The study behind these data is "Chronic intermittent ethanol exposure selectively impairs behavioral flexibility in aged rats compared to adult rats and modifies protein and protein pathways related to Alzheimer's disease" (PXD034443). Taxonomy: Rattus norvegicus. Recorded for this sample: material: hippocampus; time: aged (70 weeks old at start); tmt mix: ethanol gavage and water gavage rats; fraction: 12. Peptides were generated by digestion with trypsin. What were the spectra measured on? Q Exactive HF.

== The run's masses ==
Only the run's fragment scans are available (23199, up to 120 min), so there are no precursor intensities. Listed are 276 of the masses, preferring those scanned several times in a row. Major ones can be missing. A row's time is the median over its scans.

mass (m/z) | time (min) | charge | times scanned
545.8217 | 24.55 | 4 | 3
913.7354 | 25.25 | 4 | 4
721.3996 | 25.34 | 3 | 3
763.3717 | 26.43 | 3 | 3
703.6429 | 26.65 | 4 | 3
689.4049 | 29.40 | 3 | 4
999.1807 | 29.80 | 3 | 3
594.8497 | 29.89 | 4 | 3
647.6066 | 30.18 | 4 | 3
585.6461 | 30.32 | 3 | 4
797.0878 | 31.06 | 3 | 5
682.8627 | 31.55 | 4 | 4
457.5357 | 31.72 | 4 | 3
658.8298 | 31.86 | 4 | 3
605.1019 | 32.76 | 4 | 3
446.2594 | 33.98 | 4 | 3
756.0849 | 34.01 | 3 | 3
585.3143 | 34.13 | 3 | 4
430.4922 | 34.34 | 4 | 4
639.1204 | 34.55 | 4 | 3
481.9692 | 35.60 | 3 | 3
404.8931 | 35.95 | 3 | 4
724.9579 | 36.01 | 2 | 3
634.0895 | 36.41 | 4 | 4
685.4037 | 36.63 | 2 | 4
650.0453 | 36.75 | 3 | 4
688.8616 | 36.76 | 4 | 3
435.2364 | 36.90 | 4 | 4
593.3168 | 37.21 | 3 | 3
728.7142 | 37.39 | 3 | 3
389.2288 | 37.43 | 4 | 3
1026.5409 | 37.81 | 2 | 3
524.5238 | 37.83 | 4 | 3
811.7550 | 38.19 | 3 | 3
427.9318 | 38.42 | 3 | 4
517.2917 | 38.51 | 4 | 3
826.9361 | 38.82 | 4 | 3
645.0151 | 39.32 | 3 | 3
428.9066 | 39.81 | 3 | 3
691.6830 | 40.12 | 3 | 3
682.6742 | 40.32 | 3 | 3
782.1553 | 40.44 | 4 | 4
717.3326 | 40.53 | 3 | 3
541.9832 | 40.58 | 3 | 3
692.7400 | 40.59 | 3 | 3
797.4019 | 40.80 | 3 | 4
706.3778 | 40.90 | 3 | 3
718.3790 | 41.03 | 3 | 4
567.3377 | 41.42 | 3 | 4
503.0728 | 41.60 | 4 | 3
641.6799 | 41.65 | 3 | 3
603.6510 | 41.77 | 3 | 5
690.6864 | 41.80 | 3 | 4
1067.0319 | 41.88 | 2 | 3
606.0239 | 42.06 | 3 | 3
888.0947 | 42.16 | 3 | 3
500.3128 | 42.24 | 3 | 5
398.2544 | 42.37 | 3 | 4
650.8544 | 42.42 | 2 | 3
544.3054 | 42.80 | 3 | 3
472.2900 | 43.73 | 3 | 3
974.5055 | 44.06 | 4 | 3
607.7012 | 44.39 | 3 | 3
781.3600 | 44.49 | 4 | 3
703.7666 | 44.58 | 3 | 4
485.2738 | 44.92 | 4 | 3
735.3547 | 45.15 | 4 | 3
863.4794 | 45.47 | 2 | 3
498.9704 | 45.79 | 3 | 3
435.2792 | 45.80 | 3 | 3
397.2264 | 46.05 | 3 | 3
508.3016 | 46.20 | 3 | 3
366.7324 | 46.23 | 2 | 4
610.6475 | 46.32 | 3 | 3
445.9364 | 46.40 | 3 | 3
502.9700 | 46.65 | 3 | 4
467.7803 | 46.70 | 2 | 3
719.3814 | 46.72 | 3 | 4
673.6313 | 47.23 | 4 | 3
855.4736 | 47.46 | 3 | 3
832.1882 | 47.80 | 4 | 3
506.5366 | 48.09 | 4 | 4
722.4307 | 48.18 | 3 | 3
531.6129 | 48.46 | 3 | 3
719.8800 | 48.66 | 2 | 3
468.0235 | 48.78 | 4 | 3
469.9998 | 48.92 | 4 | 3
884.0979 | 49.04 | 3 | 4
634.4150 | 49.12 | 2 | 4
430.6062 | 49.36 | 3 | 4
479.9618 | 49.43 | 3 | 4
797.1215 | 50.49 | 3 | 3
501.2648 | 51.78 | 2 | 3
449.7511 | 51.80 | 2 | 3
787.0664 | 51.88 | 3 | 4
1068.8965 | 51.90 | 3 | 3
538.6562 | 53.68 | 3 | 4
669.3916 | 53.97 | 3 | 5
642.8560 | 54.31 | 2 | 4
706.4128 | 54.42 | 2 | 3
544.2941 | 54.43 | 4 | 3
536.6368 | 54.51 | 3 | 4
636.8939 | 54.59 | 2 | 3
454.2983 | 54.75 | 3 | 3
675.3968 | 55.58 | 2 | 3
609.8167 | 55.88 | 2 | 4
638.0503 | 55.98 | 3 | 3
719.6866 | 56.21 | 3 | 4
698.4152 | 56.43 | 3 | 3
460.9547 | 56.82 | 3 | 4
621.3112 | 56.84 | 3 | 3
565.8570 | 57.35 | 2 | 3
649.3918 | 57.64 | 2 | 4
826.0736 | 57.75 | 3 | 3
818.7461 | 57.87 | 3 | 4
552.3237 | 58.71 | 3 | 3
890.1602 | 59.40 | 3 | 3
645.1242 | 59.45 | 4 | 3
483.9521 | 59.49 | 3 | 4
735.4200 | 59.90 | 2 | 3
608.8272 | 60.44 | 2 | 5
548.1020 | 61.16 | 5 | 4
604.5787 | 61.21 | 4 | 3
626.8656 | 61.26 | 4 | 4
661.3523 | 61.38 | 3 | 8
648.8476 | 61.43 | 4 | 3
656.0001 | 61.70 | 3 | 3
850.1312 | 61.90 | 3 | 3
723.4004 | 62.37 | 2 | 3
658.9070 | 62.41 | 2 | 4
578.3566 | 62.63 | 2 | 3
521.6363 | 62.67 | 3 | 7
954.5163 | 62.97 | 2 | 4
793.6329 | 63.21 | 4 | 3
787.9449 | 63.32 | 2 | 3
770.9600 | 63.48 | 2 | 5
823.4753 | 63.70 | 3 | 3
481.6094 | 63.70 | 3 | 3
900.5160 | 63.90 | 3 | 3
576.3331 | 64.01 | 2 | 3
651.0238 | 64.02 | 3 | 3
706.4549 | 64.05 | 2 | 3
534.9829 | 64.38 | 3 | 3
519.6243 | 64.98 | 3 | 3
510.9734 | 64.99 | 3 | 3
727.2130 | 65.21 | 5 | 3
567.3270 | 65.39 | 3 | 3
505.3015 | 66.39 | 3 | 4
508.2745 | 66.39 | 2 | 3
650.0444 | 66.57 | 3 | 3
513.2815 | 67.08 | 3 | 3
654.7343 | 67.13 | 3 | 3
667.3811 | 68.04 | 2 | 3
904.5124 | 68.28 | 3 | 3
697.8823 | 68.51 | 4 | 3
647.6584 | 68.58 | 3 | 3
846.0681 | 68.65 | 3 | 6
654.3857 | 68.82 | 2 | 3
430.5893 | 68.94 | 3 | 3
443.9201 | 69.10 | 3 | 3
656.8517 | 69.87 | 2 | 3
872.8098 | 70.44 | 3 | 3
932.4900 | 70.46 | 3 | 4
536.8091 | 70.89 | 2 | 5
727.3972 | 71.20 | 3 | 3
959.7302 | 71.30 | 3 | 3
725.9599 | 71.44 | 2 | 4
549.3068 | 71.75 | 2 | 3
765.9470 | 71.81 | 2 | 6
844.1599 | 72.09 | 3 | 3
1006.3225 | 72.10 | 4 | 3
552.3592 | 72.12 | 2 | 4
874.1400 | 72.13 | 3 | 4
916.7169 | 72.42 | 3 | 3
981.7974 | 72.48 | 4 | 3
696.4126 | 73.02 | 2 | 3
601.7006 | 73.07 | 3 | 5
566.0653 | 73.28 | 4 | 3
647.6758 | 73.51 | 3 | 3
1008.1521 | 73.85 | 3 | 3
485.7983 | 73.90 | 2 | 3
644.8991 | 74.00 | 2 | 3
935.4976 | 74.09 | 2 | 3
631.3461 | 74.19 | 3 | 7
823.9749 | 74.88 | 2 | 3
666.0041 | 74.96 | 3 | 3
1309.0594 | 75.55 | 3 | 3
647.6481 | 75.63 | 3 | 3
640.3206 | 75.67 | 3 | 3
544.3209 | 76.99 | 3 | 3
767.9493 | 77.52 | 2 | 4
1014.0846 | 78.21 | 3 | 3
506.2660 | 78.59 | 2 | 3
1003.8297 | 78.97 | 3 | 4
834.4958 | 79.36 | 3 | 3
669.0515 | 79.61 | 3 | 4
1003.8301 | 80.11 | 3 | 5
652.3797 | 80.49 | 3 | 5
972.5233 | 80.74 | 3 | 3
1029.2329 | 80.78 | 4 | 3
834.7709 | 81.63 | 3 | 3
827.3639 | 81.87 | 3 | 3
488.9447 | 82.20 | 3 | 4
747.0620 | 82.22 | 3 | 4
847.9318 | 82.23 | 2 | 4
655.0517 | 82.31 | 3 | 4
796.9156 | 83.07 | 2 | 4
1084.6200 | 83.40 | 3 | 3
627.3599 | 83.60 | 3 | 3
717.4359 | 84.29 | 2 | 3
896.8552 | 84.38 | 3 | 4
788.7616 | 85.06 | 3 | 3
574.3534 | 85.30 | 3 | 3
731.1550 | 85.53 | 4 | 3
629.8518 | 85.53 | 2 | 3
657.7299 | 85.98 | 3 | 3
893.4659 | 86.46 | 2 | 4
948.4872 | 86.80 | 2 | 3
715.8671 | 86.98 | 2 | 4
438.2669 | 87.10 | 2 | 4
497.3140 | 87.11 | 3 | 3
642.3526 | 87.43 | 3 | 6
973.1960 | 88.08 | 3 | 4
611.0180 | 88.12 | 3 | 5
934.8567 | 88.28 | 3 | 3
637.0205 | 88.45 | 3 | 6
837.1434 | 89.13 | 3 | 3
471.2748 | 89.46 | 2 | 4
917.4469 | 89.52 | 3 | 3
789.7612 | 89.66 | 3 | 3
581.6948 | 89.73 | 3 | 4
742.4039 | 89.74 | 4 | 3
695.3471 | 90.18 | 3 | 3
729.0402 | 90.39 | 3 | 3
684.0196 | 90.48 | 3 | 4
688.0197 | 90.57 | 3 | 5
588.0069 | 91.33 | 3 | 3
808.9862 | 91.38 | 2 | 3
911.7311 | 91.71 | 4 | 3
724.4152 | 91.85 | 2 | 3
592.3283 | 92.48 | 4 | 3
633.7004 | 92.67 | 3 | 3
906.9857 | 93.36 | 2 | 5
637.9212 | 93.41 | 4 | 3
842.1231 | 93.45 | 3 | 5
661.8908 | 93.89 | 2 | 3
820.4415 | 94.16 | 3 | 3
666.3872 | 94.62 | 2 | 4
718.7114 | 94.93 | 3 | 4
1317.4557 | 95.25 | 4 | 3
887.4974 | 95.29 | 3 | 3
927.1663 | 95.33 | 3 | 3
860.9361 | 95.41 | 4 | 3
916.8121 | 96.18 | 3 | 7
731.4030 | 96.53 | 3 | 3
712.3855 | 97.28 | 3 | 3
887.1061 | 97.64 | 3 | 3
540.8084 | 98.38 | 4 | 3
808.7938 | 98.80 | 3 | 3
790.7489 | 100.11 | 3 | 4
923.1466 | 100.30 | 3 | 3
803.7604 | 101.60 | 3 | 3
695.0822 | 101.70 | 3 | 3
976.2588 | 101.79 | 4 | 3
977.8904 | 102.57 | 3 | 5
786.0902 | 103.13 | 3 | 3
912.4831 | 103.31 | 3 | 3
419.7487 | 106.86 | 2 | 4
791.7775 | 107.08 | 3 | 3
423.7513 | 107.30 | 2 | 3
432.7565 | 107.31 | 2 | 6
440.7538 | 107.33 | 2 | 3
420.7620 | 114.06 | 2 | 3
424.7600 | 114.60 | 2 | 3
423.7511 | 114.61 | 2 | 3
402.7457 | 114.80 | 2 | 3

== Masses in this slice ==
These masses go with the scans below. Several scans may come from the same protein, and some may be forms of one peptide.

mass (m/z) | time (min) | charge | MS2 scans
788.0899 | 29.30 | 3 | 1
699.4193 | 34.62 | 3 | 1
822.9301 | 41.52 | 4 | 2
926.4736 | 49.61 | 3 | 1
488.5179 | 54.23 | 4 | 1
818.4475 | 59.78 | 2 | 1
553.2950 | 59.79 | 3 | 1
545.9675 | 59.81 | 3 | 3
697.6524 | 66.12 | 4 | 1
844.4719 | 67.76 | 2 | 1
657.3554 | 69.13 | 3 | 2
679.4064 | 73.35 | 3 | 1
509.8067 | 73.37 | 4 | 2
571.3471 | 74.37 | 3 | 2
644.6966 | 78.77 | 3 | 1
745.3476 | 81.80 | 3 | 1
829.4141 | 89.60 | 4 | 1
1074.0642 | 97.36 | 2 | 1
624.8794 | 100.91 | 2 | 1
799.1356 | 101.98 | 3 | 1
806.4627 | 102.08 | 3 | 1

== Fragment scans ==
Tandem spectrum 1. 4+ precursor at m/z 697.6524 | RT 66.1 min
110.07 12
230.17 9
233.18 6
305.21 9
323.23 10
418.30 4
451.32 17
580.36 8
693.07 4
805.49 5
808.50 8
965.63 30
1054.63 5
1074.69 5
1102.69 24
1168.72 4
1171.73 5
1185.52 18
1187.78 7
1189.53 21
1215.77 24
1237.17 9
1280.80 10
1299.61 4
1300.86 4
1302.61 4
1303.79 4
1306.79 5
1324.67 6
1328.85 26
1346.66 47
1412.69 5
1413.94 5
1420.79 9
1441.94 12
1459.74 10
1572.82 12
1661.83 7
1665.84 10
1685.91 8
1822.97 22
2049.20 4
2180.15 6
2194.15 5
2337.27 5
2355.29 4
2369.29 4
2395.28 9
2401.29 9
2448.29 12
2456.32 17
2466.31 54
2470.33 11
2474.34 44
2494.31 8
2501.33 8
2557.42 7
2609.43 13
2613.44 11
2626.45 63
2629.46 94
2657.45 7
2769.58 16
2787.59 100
Candidates: {"[+304.2071]-LK[+304.2071]DHLLIPVSNSEMEK[+304.2071] with a sodium ion in place of a proton (+21.982 Da); the site is not settled": "90%"}
Protein: N(G),N(G)-dimethylarginine dimethylaminohydrolase 1 (Ddah1, O08557)
Fragment ions:
imm H: 110.07
tag ion: 305.21
b1: 418.30
y1: 451.32
y2: 580.36
b13^3: 693.07
b3: 965.63
a4: 1074.69
b4: 1102.69
a5: 1187.78
b5: 1215.77
a6: 1300.86
b6: 1328.85
y9: 1346.66
a7: 1413.94
b7: 1441.94
y10: 1459.74
y11: 1572.82
y12: 1685.91
y13: 1822.97
b15: 2337.27
precursor: 2787.59

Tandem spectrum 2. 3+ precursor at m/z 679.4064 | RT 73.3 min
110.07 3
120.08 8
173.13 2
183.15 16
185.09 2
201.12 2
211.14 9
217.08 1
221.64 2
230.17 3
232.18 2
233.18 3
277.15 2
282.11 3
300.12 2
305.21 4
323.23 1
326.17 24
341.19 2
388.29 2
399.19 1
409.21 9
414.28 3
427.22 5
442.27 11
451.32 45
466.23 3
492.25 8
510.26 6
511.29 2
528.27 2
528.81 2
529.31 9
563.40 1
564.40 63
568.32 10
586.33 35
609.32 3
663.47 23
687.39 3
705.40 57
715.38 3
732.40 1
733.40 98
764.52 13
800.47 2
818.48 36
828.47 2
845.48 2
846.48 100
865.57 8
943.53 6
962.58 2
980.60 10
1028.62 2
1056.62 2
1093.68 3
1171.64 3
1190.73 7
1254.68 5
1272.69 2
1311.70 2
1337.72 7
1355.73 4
Candidates: {"[+304.2071]-HSGFIPLDTTVLK[+304.2071]": "99%"}
Protein: Auxilin (Dnajc6, A0A8I6AMT9)
Fragment ions:
imm H: 110.07
imm F: 120.08
int. TV-CO: 173.13
int. IP-CO: 183.15
int. TV: 201.12
int. IP: 211.14
int. DT: 217.08
b1^2: 221.64
tag ion: 305.21
int. PLD: 326.17
a1: 414.28
int. PLDT: 427.22
b1: 442.27
y1: 451.32
b2-H2O: 511.29
int. PLDTT: 528.27
b7^2: 528.81
b2: 529.31
y2: 564.40
b3-H2O: 568.32
b3: 586.33
y3: 663.47
a4: 705.40
b4-H2O: 715.38
b4: 733.40
y4: 764.52
a5: 818.48
b5-H2O: 828.47
b5: 846.48
y5: 865.57
b6: 943.53
y6-H2O: 962.58
y6: 980.60
a7: 1028.62
b7: 1056.62
y7: 1093.68
b8: 1171.64
y8: 1190.73
b9-H2O: 1254.68
b9: 1272.69
b10-H2O: 1355.73

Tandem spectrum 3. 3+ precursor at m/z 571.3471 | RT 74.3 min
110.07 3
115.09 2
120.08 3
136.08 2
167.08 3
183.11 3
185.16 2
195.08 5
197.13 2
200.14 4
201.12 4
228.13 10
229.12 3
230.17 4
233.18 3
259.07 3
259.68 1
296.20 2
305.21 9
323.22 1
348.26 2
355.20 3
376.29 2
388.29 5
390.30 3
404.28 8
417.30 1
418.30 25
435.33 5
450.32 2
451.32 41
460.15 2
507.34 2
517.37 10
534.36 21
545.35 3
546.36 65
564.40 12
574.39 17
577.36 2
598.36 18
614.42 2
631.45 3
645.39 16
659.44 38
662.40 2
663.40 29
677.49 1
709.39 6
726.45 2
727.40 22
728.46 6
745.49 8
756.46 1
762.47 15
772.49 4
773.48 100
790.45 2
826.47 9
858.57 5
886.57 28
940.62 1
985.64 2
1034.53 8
Candidates: {"[+304.2071]-LQLNIVEM[+15.9949]K[+304.2071]": "99%"}
Protein: N(G),N(G)-dimethylarginine dimethylaminohydrolase 1 (Ddah1, O08557)
Fragment ions:
int. LN-CO: 200.14
int. VE-CO: 201.12
int. LN: 228.13
int. VE: 229.12
tag ion: 305.21
y3-H2O^2: 355.20
a1: 390.30
b1: 418.30
y1: 451.32
y2-CH4SO: 534.36
b2: 546.36
y2: 598.36
a3: 631.45
b3: 659.44
y3-CH4SO: 663.40
y3-H2O: 709.39
y3: 727.40
a4: 745.49
b4-NH3: 756.46
y4-CH4SO: 762.47
b4: 773.48
y4: 826.47
a5: 858.57
b5: 886.57
b6: 985.64

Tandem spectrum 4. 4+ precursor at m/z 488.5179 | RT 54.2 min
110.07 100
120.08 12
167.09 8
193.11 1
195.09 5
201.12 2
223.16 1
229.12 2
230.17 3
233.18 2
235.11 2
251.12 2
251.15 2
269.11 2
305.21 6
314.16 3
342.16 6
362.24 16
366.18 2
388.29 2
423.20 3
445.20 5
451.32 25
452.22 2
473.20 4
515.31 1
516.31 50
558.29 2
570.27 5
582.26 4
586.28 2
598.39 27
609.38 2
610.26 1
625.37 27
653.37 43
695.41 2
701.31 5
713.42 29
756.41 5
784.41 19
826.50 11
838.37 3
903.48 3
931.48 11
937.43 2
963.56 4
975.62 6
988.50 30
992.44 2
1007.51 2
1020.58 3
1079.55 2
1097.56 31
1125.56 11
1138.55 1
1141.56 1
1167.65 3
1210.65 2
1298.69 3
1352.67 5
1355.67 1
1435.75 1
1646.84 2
Candidates: {"[+304.2071]-GPGHMFGHLDFK[+304.2071]": "99%"}
Protein: Ras-specific guanine nucleotide-releasing factor 2 (Rasgrf2, Q99JE4)
Fragment ions:
imm H: 110.07
imm F: 120.08
int. GH-CO: 167.09
int. GH: 195.09
int. LD-CO: 201.12
int. HL-CO: 223.16
int. LD: 229.12
int. HL: 251.15
int. HM: 269.11
tag ion: 305.21
int. FGH: 342.16
b1: 362.24
int. HLD: 366.18
int. GHLD: 423.20
y1: 451.32
int. GHMF: 473.20
b3: 516.31
y2: 598.39
a4: 625.37
b4: 653.37
y3-H2O: 695.41
y3: 713.42
a5: 756.41
b5: 784.41
y4: 826.50
a6: 903.48
b6: 931.48
y5: 963.56
b7: 988.50
y6: 1020.58
a8: 1097.56
b8: 1125.56
y7: 1167.65
y8: 1298.69
y9: 1435.75

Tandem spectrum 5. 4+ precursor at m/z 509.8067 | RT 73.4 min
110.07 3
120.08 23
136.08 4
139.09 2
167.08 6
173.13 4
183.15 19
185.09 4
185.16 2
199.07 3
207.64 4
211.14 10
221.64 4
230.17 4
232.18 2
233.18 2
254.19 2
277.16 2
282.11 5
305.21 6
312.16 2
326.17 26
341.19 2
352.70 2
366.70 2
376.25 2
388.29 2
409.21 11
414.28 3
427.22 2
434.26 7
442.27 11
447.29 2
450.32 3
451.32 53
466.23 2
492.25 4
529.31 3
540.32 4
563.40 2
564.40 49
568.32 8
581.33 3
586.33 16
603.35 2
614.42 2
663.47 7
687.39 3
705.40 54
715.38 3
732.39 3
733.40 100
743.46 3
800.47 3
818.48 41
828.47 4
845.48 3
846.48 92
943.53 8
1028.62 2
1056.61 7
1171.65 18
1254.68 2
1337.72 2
The same neutral mass as scan 2, at another charge and at about the same time. The peaks in common include scan 2's b4, b5, b6, b7, b8, y1, y2 and y3.
Candidates: {"[+304.2071]-HSGFIPLDTTVLK[+304.2071]": "99%"}
Protein: Auxilin (Dnajc6, A0A8I6AMT9)
Fragment ions:
imm H: 110.07
imm F: 120.08
int. IP-CO: 183.15
int. IP: 211.14
b1^2: 221.64
tag ion: 305.21
int. PLD: 326.17
a1: 414.28
int. PLDT: 427.22
b1: 442.27
y1: 451.32
b2: 529.31
y2: 564.40
b3-H2O: 568.32
b3: 586.33
y3: 663.47
a4: 705.40
b4-H2O: 715.38
b4: 733.40
a5: 818.48
b5-H2O: 828.47
b5: 846.48
b6: 943.53
a7: 1028.62
b7: 1056.61
b8: 1171.65
b9-H2O: 1254.68

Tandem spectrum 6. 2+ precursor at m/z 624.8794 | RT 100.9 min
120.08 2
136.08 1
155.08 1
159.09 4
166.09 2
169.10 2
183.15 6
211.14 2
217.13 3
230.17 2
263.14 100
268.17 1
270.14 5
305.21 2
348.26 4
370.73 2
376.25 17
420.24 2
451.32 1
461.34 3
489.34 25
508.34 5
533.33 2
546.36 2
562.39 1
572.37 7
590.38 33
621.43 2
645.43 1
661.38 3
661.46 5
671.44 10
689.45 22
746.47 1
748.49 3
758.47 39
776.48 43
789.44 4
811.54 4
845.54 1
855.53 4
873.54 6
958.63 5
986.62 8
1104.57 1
Candidates: {"[+304.2071]-AITVSPIPF": "99%"}
Protein: Auxilin (Dnajc6, A0A8I6AMT9)
Fragment ions:
imm F: 120.08
y1: 166.09
int. PI-CO: 183.15
int. PI: 211.14
y2: 263.14
tag ion: 305.21
a1: 348.26
b1: 376.25
a2: 461.34
b2: 489.34
a3: 562.39
b3-H2O: 572.37
b3: 590.38
a4: 661.46
b4-H2O: 671.44
b4: 689.45
a5: 748.49
b5-H2O: 758.47
b5: 776.48
a6: 845.54
b6-H2O: 855.53
b6: 873.54
a7: 958.63
b7: 986.62

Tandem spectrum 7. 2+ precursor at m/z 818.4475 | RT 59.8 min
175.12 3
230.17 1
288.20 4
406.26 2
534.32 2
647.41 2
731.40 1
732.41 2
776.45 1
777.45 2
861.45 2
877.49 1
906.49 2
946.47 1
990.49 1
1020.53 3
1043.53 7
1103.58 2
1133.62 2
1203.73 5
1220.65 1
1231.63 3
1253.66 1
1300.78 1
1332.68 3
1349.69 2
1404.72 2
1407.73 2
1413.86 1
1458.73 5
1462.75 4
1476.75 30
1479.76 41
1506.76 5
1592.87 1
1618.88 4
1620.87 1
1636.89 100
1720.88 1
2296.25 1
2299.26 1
Candidates: {"[+304.2071]-TQLEENISELR": "90%"}
Protein: MICOS complex subunit (Apoo, M0R7V3)
Fragment ions:
y1: 175.12
y2: 288.20
b1: 406.26
b2: 534.32
b3: 647.41
y6: 731.40
b4: 776.45

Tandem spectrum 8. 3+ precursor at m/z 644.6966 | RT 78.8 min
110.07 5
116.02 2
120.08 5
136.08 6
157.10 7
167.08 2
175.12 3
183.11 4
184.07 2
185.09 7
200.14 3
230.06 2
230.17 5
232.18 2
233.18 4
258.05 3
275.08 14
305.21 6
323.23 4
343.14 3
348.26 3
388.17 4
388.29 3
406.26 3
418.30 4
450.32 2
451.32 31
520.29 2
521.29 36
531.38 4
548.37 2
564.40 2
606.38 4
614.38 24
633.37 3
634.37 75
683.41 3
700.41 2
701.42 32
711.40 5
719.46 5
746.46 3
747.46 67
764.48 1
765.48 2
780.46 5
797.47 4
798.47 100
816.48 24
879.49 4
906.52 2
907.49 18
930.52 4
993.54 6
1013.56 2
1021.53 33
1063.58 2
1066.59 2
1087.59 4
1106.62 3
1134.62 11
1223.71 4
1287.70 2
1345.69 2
Candidates: {"[+304.2071]-TDILC[+57.0215]NLPSYK[+304.2071]": "99%"}
Protein: F-box/SPRY domain-containing protein 1 (Fbxo45, P0CH38)
Fragment ions:
imm Y: 136.08
int. PS-CO: 157.10
int. PS-H2O: 167.08
int. PS: 185.09
int. C[+57.0215]N: 275.08
tag ion: 305.21
int. LC[+57.0215]N: 388.17
b1: 406.26
y1: 451.32
b2: 521.29
a3: 606.38
y2: 614.38
b3: 634.37
y3-H2O: 683.41
y3: 701.42
a4: 719.46
b4: 747.46
y4-H2O: 780.46
y4: 798.47
a5: 879.49
b5: 907.49
a6: 993.54
b6: 1021.53
a7: 1106.62
b7: 1134.62

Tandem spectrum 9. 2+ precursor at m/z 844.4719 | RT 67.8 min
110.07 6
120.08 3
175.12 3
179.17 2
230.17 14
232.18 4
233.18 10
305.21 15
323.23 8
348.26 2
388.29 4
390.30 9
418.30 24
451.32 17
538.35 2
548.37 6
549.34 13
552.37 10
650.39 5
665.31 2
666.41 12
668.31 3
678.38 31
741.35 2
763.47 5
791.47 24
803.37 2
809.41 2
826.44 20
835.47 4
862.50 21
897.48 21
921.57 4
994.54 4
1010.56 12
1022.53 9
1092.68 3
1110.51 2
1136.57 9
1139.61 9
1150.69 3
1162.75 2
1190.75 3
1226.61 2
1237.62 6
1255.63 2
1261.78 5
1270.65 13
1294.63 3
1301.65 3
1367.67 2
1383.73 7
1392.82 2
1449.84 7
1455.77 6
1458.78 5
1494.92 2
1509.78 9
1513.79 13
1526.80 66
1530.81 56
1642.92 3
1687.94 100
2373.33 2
Candidates: {"[+304.2071]-LMELAC[+57.0215]NTK[+304.2071]": "99%"}
Protein: RAB GTPase activating protein 1 (Rabgap1, D3ZX42)
Fragment ions:
tag ion: 305.21
a1: 390.30
b1: 418.30
y1: 451.32
b2: 549.34
y2: 552.37
a3: 650.39
y3: 666.41
b3: 678.38
a4: 763.47
b4: 791.47
y4-NH3: 809.41
y4: 826.44
precursor-H2O^2: 835.47
b5: 862.50
y5: 897.48
a6: 994.54
y6: 1010.56
b6: 1022.53
b7: 1136.57
y7: 1139.61
b8: 1237.62
y8: 1270.65
precursor: 1687.94

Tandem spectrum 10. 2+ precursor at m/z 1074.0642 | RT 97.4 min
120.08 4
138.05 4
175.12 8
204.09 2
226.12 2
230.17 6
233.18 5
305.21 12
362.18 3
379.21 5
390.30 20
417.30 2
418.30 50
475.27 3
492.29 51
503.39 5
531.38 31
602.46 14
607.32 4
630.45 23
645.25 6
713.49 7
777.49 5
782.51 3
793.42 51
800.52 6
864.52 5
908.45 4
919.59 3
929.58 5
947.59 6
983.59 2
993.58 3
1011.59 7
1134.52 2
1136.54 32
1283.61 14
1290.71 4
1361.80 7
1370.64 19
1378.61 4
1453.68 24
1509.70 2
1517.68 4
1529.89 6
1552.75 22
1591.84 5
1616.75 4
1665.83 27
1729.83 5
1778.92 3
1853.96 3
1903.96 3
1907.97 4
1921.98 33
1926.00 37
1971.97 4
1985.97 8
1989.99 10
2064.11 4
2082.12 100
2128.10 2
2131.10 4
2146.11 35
Candidates: {"[+304.2071]-IIVM[+15.9949]SFPMDSVDIGFR": "99%"}
Protein: Auxilin (Dnajc6, A0A8I6AMT9)
Fragment ions:
imm F: 120.08
y1: 175.12
tag ion: 305.21
y3-NH3: 362.18
y3: 379.21
a1: 390.30
b1: 418.30
y4-NH3: 475.27
y4: 492.29
a2: 503.39
b2: 531.38
a3: 602.46
y5: 607.32
b3: 630.45
int. PMDSVD: 645.25
b4-CH4SO: 713.49
b4: 777.49
y7: 793.42
b5-CH4SO: 800.52
b5: 864.52
y8: 908.45
b6-CH4SO: 947.59
a6: 983.59
b6-H2O: 993.58
b6: 1011.59
y10: 1136.54
y11: 1283.61
b9-CH4SO: 1290.71
y12: 1370.64
y13-CH4SO: 1453.68
y13: 1517.68
y14-CH4SO: 1552.75
b12-CH4SO: 1591.84
y14: 1616.75
y15-CH4SO: 1665.83
y15: 1729.83

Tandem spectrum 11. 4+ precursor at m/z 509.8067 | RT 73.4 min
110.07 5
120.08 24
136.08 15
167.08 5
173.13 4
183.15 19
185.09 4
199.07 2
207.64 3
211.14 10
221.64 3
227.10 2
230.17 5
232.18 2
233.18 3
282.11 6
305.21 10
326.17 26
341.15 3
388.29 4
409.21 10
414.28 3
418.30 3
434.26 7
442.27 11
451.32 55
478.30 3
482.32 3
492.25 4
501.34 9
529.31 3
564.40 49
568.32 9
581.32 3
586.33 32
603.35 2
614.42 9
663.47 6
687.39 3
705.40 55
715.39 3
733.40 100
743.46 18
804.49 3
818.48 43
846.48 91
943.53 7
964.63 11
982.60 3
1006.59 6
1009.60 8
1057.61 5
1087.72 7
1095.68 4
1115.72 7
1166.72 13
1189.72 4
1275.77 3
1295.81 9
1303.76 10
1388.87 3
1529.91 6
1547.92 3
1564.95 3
Same precursor as scan 5 and at about the same time. Recurring here: that scan's b2, b3, b4, b5, b6, y1, y2 and y3.
Candidates: {"[+304.2071]-HSGFIPLDTTVLK[+304.2071]": "99%"}
Protein: Auxilin (Dnajc6, A0A8I6AMT9)
Fragment ions:
imm H: 110.07
imm F: 120.08
int. IP-CO: 183.15
int. IP: 211.14
b1^2: 221.64
tag ion: 305.21
int. PLD: 326.17
a1: 414.28
b1: 442.27
y1: 451.32
b2: 529.31
y2: 564.40
b3-H2O: 568.32
b3: 586.33
y3: 663.47
a4: 705.40
b4-H2O: 715.39
b4: 733.40
a5: 818.48
b5: 846.48
b6: 943.53

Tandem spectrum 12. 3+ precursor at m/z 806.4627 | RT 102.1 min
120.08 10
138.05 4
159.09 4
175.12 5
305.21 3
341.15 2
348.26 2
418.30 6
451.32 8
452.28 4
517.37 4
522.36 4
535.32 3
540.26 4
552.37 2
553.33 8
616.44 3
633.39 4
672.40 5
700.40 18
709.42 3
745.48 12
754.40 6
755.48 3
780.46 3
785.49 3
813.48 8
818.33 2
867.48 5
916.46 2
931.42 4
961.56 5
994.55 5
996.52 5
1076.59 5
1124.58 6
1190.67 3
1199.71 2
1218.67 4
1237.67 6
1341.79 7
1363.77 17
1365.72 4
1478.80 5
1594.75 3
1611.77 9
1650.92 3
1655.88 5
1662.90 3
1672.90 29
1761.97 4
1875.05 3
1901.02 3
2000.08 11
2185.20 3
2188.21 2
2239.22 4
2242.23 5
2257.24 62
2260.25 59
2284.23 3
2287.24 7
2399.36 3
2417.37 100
Candidates: {"[+304.2071]-IVVEPPDAAPFTVVLLAPSR, carrying a sodium ion in place of a proton (+21.982 Da) at an undetermined site": "90%"}
Protein: Ras-specific guanine nucleotide-releasing factor 2 (Rasgrf2, Q99JE4)
Fragment ions:
imm F: 120.08
y1: 175.12
tag ion: 305.21
b1: 418.30
b2: 517.37
b3: 616.44
b4: 745.48
y7: 755.48
b7: 1076.59
a9: 1190.67
y11: 1199.71
b9: 1218.67
y13: 1341.79
y14: 1478.80
y16-NH3: 1655.88
b13: 1662.90
y16: 1672.90
b14: 1761.97
b15: 1875.05
y18: 1901.02
y19: 2000.08
precursor: 2417.37

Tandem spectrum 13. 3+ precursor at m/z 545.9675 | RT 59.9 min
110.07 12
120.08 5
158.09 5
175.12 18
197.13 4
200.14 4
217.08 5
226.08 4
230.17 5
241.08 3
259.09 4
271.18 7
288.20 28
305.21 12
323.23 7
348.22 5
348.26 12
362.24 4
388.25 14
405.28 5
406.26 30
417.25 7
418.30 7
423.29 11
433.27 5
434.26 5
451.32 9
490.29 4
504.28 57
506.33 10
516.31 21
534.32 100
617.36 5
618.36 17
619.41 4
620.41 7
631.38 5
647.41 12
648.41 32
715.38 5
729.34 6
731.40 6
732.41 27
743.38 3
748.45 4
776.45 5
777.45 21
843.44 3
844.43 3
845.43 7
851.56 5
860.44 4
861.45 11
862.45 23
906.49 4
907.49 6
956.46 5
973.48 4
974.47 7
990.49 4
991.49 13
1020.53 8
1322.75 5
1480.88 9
The same neutral mass as scan 7, at another charge and at about the same time. Recurring here: that scan's b1, b2, b3, b4, y1, y2 and y6.
Candidates: {"[+304.2071]-TQLEENISELR": "99%"}
Protein: MICOS complex subunit (Apoo, M0R7V3)
Fragment ions:
y1-NH3: 158.09
y1: 175.12
int. SE: 217.08
int. EE-H2O: 241.08
int. EE: 259.09
y2-NH3: 271.18
y2: 288.20
tag ion: 305.21
b1: 406.26
y3: 417.25
y4: 504.28
a2: 506.33
b2-H2O: 516.31
b2: 534.32
y5: 617.36
a3: 619.41
b3: 647.41
y6: 731.40
a4: 748.45
b4: 776.45
y7: 860.44

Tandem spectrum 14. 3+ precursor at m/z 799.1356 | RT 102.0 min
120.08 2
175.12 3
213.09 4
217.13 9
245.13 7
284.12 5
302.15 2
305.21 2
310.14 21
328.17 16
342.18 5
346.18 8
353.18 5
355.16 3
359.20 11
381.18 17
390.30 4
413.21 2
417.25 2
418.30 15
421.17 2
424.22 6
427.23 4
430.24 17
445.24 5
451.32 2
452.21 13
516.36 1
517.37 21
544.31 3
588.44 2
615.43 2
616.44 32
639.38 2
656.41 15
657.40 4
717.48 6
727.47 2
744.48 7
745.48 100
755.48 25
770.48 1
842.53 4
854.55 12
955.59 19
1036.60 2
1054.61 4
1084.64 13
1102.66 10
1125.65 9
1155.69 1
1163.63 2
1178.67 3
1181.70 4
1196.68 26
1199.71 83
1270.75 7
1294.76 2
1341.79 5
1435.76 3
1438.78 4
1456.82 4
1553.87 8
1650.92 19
Compared with scan 12, this peptide measures about 21.98 Da lighter. Recurring here: scan 12's b1, b2, b3, b4, y1, y7, y11 and y13. Shifted by that mass: scan 12's b7 to 1054.61, b9 to 1196.68, y14 to 1456.82, y16 to 1650.92.
Candidates: {"[+304.2071]-IVVEPPDAAPFTVVLLAPSR": "99%"}
Protein: Ras-specific guanine nucleotide-releasing factor 2 (Rasgrf2, Q99JE4)
Fragment ions:
imm F: 120.08
y1: 175.12
int. PD: 213.09
int. PF-CO: 217.13
int. PF: 245.13
int. PDA: 284.12
tag ion: 305.21
int. PPD: 310.14
int. PFT-H2O: 328.17
y3-NH3: 342.18
int. PFT: 346.18
int. PDAA: 355.16
y3: 359.20
int. PPDA: 381.18
a1: 390.30
y4-NH3: 413.21
b1: 418.30
y4: 430.24
int. PFTV: 445.24
int. PPDAA: 452.21
b2: 517.37
int. PFTVV: 544.31
a3: 588.44
b3: 616.44
y6-NH3: 639.38
y6: 656.41
int. PFTVVL: 657.40
a4: 717.48
b4-H2O: 727.47
b4: 745.48
y7: 755.48
b5: 842.53
y8: 854.55
y9: 955.59
b7-H2O: 1036.60
b7: 1054.61
y10: 1102.66
b8: 1125.65
b9-H2O: 1178.67
y11-H2O: 1181.70
b9: 1196.68
y11: 1199.71
y12: 1270.75
y13: 1341.79
y14: 1456.82
y15: 1553.87
y16: 1650.92

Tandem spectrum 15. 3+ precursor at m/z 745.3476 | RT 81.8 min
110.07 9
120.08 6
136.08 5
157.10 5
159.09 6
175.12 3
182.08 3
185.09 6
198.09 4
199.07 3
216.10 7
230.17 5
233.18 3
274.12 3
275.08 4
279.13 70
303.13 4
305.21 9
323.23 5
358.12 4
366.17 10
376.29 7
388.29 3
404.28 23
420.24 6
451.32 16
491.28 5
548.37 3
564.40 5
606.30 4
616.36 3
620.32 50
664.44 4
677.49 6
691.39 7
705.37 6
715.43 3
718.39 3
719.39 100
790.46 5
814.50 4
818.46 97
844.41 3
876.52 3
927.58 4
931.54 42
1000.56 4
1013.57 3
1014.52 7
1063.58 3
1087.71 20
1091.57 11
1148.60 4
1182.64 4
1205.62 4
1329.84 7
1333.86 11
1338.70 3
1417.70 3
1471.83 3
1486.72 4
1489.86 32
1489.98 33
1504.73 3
Candidates: {"[+304.2071]-DAEVVLC[+57.0215]GGTESMSQSPY": "99%"}
Protein: 3-ketoacyl-CoA thiolase, mitochondrial (Acaa2, P13437)
Fragment ions:
imm Y: 136.08
int. SP-CO: 157.10
y1: 182.08
int. SP: 185.09
int. SQ-H2O: 198.09
int. SQ: 216.10
int. LC[+57.0215]: 274.12
int. C[+57.0215]GG: 275.08
y2: 279.13
int. SQS: 303.13
tag ion: 305.21
y3: 366.17
b1: 420.24
b2: 491.28
b3: 620.32
a4: 691.39
b4: 719.39
a5: 790.46
b5: 818.46
b6: 931.54
a7: 1063.58
b7: 1091.57
b8: 1148.60
b9: 1205.62
b11-H2O: 1417.70
b12-H2O: 1504.73

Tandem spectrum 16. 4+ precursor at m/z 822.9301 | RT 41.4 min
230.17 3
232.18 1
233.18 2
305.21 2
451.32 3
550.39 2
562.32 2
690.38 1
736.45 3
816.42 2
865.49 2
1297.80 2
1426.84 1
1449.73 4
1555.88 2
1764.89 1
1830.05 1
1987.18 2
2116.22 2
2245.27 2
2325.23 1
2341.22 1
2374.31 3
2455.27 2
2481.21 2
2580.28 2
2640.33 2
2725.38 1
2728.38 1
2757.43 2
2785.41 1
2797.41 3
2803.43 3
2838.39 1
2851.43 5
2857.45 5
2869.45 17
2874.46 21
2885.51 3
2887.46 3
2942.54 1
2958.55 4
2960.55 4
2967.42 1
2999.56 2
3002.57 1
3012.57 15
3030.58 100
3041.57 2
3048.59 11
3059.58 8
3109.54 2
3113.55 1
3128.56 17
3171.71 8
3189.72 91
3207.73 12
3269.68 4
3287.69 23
Candidates: {"[+304.2071]-GAEQGS[+79.9663]EEEK[+304.2071]EEK[+304.2071]EGEVK[+304.2071]": "85%"}
Protein: ATP-binding cassette sub-family F member 1 (Abcf1, Q6MG08)
Fragment ions:
tag ion: 305.21
y1: 451.32
y2: 550.39
b3: 562.32
b4: 690.38
y4: 736.45
b6-H3PO4: 816.42
y5: 865.49
y6: 1297.80
y7: 1426.84
y8: 1555.88
b11-H3PO4: 1764.89
b14-H3PO4: 2455.27
b17: 2838.39

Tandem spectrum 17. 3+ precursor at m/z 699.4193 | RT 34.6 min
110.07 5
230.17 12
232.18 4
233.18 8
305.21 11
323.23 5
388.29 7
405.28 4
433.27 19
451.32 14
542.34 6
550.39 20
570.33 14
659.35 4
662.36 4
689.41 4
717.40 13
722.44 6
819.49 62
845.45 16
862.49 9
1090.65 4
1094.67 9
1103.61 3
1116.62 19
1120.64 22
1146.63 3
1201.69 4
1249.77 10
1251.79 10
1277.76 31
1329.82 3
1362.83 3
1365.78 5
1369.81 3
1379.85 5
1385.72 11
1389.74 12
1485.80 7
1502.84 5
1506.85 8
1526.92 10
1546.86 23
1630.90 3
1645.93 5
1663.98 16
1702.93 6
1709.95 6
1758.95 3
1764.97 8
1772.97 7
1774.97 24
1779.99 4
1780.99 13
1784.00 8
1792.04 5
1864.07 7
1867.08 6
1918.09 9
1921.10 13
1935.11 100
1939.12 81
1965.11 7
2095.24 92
Candidates: {"[+304.2071]-QHFQK[+304.2071]PGN[+0.9840]VK[+304.2071]": "98%"}
Protein: MICOS complex subunit (Apoo, M0R7V3)
Fragment ions:
imm H: 110.07
tag ion: 305.21
a1: 405.28
b1: 433.27
y1: 451.32
a2: 542.34
y2: 550.39
b2: 570.33
a3: 689.41
b3: 717.40
y4: 722.44
y5: 819.49
b4: 845.45
a5: 1249.77
y6: 1251.79
b5: 1277.76
y7-NH3: 1362.83
y7: 1379.85
y8: 1526.92
b8: 1546.86
b9: 1645.93
y9: 1663.98

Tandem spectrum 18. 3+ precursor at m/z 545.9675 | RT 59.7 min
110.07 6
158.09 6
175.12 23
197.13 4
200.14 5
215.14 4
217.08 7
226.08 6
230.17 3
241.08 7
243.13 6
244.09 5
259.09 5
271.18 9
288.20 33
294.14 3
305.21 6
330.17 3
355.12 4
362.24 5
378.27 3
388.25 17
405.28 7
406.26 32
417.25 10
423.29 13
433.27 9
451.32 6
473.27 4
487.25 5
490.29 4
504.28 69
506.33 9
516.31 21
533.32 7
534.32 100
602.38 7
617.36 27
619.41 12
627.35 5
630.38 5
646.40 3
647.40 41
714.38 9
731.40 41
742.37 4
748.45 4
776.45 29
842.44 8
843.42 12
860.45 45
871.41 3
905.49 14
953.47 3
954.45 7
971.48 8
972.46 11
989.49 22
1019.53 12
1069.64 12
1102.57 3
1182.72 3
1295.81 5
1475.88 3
Same precursor as scan 13 and at about the same time. The peaks in common include that scan's b4, y1, y2, y3, y4, y5, y6 and y7.
Candidates: {"[+304.2071]-TQLEENISELR": "99%"}
Protein: MICOS complex subunit (Apoo, M0R7V3)
Fragment ions:
y1-NH3: 158.09
y1: 175.12
int. LE-CO: 215.14
int. SE: 217.08
int. EN-H2O: 226.08
int. EE-H2O: 241.08
int. LE: 243.13
int. EN: 244.09
int. EE: 259.09
y2-NH3: 271.18
y2: 288.20
tag ion: 305.21
int. ISE: 330.17
a1: 378.27
b1: 406.26
y3: 417.25
y4-NH3: 487.25
y4: 504.28
a2: 506.33
b2-H2O: 516.31
b2: 534.32
y5: 617.36
a3: 619.41
b3-NH3: 630.38
b3: 647.40
y6-NH3: 714.38
y6: 731.40
a4: 748.45
b4: 776.45
y7-H2O: 842.44
y7-NH3: 843.42
y7: 860.45
b5: 905.49
y8-H2O: 971.48
y8-NH3: 972.46
y8: 989.49
b6: 1019.53
y9: 1102.57

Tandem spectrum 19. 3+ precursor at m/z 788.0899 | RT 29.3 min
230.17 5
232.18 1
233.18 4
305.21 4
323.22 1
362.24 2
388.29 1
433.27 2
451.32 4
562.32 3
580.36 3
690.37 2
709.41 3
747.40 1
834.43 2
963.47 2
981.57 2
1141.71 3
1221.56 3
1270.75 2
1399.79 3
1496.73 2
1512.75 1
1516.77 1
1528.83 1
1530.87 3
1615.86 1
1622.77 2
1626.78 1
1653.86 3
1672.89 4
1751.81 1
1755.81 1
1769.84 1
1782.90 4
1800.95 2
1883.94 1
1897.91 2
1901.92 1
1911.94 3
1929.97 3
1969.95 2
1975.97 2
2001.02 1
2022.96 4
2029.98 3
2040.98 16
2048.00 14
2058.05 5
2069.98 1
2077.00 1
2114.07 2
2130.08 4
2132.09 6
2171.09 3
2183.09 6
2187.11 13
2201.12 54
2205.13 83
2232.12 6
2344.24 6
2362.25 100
Against scan 16, this peptide measures about 926.44 Da lighter. Shared peaks include that scan's b3, b4 and y1. Moved by the same mass: scan 16's b17 to 1911.94 (b12 here).
Candidates: {"[+304.2071]-GAEQGSEEEK[+304.2071]EEK[+304.2071]": "90%"}
Protein: ATP-binding cassette sub-family F member 1 (Abcf1, Q6MG08)
Fragment ions:
tag ion: 305.21
b1: 362.24
b2: 433.27
y1: 451.32
b3: 562.32
y2: 580.36
b4: 690.37
y3: 709.41
b5: 747.40
b6: 834.43
b7: 963.47
y4: 1141.71
b9: 1221.56
y5: 1270.75
y6: 1399.79
y7: 1528.83
y8: 1615.86
b10: 1653.86
y9: 1672.89
b11: 1782.90
y10: 1800.95
a12: 1883.94
b12: 1911.94
y12: 2001.02
precursor: 2362.25

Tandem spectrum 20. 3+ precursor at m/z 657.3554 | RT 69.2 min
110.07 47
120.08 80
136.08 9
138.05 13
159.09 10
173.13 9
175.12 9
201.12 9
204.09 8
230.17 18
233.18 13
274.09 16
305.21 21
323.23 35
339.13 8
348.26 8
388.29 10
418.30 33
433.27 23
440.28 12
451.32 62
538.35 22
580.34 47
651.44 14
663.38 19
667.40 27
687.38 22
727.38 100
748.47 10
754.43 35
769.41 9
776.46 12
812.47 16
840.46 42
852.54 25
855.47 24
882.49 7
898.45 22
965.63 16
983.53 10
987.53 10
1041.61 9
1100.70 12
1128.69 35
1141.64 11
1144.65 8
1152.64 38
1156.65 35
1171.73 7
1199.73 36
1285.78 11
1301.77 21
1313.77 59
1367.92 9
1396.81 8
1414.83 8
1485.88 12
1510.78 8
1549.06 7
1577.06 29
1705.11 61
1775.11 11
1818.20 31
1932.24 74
Candidates: {"[+304.2071]-QFM[+15.9949]IFTQSSEK[+304.2071]": "98%"}
Protein: DCN1-like protein (Dcun1d1, A0A8I5ZYZ4)
Fragment ions:
imm F: 120.08
tag ion: 305.21
b1: 433.27
y1: 451.32
b2: 580.34
b3-CH4SO: 663.38
y3: 667.40
b3: 727.38
y4: 754.43
y10^2: 769.41
b4-CH4SO: 776.46
a4: 812.47
b4: 840.46
y5: 882.49
y6: 983.53
b5: 987.53
b7-CH4SO: 1152.64

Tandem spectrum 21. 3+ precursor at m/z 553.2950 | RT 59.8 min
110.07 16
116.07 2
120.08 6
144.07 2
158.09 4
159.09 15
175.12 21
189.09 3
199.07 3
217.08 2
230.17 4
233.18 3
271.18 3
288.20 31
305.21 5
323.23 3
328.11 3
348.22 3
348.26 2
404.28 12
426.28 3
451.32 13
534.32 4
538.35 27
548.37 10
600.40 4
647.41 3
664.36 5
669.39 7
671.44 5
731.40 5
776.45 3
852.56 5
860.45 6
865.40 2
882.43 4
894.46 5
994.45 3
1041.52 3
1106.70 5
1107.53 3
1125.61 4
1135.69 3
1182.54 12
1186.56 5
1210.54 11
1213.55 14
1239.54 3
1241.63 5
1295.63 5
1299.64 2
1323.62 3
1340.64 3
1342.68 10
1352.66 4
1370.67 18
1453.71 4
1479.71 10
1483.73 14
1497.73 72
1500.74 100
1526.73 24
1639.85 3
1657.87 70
Relative to scan 13, this peptide measures about 21.98 Da heavier. Shared peaks include scan 13's b2, b3, b4, y1, y2 and y6. Moved by the same mass: scan 13's y7 to 882.43.
Candidates: {"[+304.2071]-TQLEENISELR with a sodium ion in place of a proton (+21.982 Da) (unlocalised)": "90%"}
Protein: MICOS complex subunit (Apoo, M0R7V3)
Fragment ions:
y1-NH3: 158.09
y1: 175.12
y2-NH3: 271.18
y2: 288.20
tag ion: 305.21
b2: 534.32
b3: 647.41
y6: 731.40
b4: 776.45
y7-NH3: 865.40
y7: 882.43
y8-NH3: 994.45
b6: 1041.52
y9-NH3: 1107.53
b8: 1241.63
a9: 1342.68
b9-H2O: 1352.66
b9: 1370.67
precursor: 1657.87

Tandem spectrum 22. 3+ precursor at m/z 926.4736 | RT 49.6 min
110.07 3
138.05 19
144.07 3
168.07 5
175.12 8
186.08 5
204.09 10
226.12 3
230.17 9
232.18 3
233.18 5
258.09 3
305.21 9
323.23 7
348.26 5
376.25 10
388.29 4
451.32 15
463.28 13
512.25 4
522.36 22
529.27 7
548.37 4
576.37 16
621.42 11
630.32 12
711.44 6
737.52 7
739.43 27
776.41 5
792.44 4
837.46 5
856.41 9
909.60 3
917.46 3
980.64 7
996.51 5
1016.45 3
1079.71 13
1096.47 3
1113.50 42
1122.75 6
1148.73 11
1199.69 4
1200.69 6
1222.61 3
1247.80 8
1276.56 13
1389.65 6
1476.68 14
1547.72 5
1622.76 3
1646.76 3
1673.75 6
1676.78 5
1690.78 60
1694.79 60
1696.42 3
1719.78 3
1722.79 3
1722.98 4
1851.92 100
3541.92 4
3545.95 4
Candidates: {"[+304.2071]-ASPESPSEDSSAQPPAAIQDGK[+304.2071]": "60%"}
Protein: Cordon-bleu WH2 repeat protein-like 1 (Cobll1, A0ABK0LX00), if the peptide is right
Fragment ions:
tag ion: 305.21
a1: 348.26
b1: 376.25
y1: 451.32
b2: 463.28
b5: 776.41
y9: 1200.69

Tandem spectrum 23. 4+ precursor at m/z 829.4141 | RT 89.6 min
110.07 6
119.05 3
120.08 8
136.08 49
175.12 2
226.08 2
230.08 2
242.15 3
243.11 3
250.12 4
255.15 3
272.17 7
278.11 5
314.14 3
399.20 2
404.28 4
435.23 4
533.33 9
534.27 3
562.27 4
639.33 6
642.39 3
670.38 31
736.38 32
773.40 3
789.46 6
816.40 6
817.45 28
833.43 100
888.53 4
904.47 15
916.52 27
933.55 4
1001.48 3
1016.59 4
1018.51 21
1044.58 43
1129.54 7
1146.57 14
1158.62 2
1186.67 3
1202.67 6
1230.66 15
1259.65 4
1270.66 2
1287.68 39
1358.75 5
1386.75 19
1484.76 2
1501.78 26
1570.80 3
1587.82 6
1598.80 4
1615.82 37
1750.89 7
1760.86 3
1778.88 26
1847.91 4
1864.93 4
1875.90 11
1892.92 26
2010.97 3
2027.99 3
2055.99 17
Candidates: {"[+304.2071]-VEHFVQWGVDNYNYLQNAPPGFYPR": "99%"}
Protein: MICOS complex subunit (Apoo, M0R7V3)
Fragment ions:
imm H: 110.07
imm F: 120.08
imm Y: 136.08
y1: 175.12
int. DN: 230.08
int. LQ: 242.15
int. QN: 243.11
int. NY-CO: 250.12
y2-NH3: 255.15
y2: 272.17
int. NY: 278.11
int. QNA: 314.14
int. PPGF: 399.20
b1: 404.28
y3: 435.23
b2: 533.33
int. PPGFY: 562.27
y5: 639.33
a3: 642.39
b3: 670.38
y6: 736.38
a4: 789.46
y7-NH3: 816.40
b4: 817.45
y7: 833.43
a5: 888.53
y8: 904.47
b5: 916.52
y9-NH3: 1001.48
a6: 1016.59
y9: 1018.51
b6: 1044.58
y10-NH3: 1129.54
y10: 1146.57
a7: 1202.67
b7: 1230.66
y11: 1259.65
b8-NH3: 1270.66
b8: 1287.68
a9: 1358.75
b9: 1386.75
b10-NH3: 1484.76
b10: 1501.78
a11: 1587.82
b11-NH3: 1598.80
b11: 1615.82
a12: 1750.89
b12-H2O: 1760.86
b12: 1778.88
a13: 1864.93
b13-NH3: 1875.90
b13: 1892.92
a14: 2027.99
b14: 2055.99

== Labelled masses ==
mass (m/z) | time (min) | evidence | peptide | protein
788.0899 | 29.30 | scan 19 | [+304.2071]-GAEQGSEEEK[+304.2071]EEK[+304.2071] | Abcf1
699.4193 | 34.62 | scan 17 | [+304.2071]-QHFQK[+304.2071]PGN[+0.9840]VK[+304.2071] | Apoo
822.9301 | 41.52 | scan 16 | [+304.2071]-GAEQGS[+79.9663]EEEK[+304.2071]EEK[+304.2071]EGEVK[+304.2071] | Abcf1
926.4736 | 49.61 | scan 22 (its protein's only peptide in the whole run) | [+304.2071]-ASPESPSEDSSAQPPAAIQDGK[+304.2071] (uncertain) | Cobll1, if the peptide is right (rests on one peptide)
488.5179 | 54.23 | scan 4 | [+304.2071]-GPGHMFGHLDFK[+304.2071] | Rasgrf2
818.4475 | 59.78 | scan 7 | [+304.2071]-TQLEENISELR | Apoo
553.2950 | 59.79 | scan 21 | [+304.2071]-TQLEENISELR with a sodium ion in place of a proton (+21.982 Da) (unlocalised) | Apoo
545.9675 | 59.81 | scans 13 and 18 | [+304.2071]-TQLEENISELR | Apoo
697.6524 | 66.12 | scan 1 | [+304.2071]-LK[+304.2071]DHLLIPVSNSEMEK[+304.2071] and a sodium ion in place of a proton (+21.982 Da), position not fixed by the fragments | Ddah1
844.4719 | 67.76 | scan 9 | [+304.2071]-LMELAC[+57.0215]NTK[+304.2071] | Rabgap1
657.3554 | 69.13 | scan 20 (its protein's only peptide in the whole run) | [+304.2071]-QFM[+15.9949]IFTQSSEK[+304.2071] | Dcun1d1 (rests on one peptide)
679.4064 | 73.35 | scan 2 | [+304.2071]-HSGFIPLDTTVLK[+304.2071] | Dnajc6
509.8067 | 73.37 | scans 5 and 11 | [+304.2071]-HSGFIPLDTTVLK[+304.2071] | Dnajc6
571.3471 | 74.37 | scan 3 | [+304.2071]-LQLNIVEM[+15.9949]K[+304.2071] | Ddah1
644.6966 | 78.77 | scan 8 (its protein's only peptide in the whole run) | [+304.2071]-TDILC[+57.0215]NLPSYK[+304.2071] | Fbxo45 (rests on one peptide)
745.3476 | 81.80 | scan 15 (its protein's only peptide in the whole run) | [+304.2071]-DAEVVLC[+57.0215]GGTESMSQSPY | Acaa2 (rests on one peptide)
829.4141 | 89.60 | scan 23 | [+304.2071]-VEHFVQWGVDNYNYLQNAPPGFYPR | Apoo
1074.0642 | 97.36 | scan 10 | [+304.2071]-IIVM[+15.9949]SFPMDSVDIGFR | Dnajc6
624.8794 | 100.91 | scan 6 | [+304.2071]-AITVSPIPF | Dnajc6
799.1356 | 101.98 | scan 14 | [+304.2071]-IVVEPPDAAPFTVVLLAPSR | Rasgrf2
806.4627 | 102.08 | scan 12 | [+304.2071]-IVVEPPDAAPFTVVLLAPSR + a sodium ion in place of a proton (+21.982 Da) (site open) | Rasgrf2

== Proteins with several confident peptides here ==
- Scans 1 and 3: 2 peptides of N(G),N(G)-dimethylarginine dimethylaminohydrolase 1 (Ddah1, O08557). These scans cover residues 112-120 and 252-267 of its 285 residues.
- Scans 2, 5, 6, 10 and 11: 3 peptides of Auxilin (Dnajc6, A0A8I6AMT9). These scans cover residues 128-143, 290-298 and 381-393 of its 968 residues.
- Scans 4, 12 and 14: 2 peptides of Ras-specific guanine nucleotide-releasing factor 2 (Rasgrf2, Q99JE4). These scans cover residues 542-573 of its 1190 residues.
- Scans 7, 13, 17, 18, 21 and 23: 3 peptides of MICOS complex subunit (Apoo, M0R7V3). These scans cover residues 58-68, 89-113 and 183-192 of its 198 residues.
- Scans 16 and 19: 2 peptides of ATP-binding cassette sub-family F member 1 (Abcf1, Q6MG08). These scans cover residues 222-239 of its 839 residues.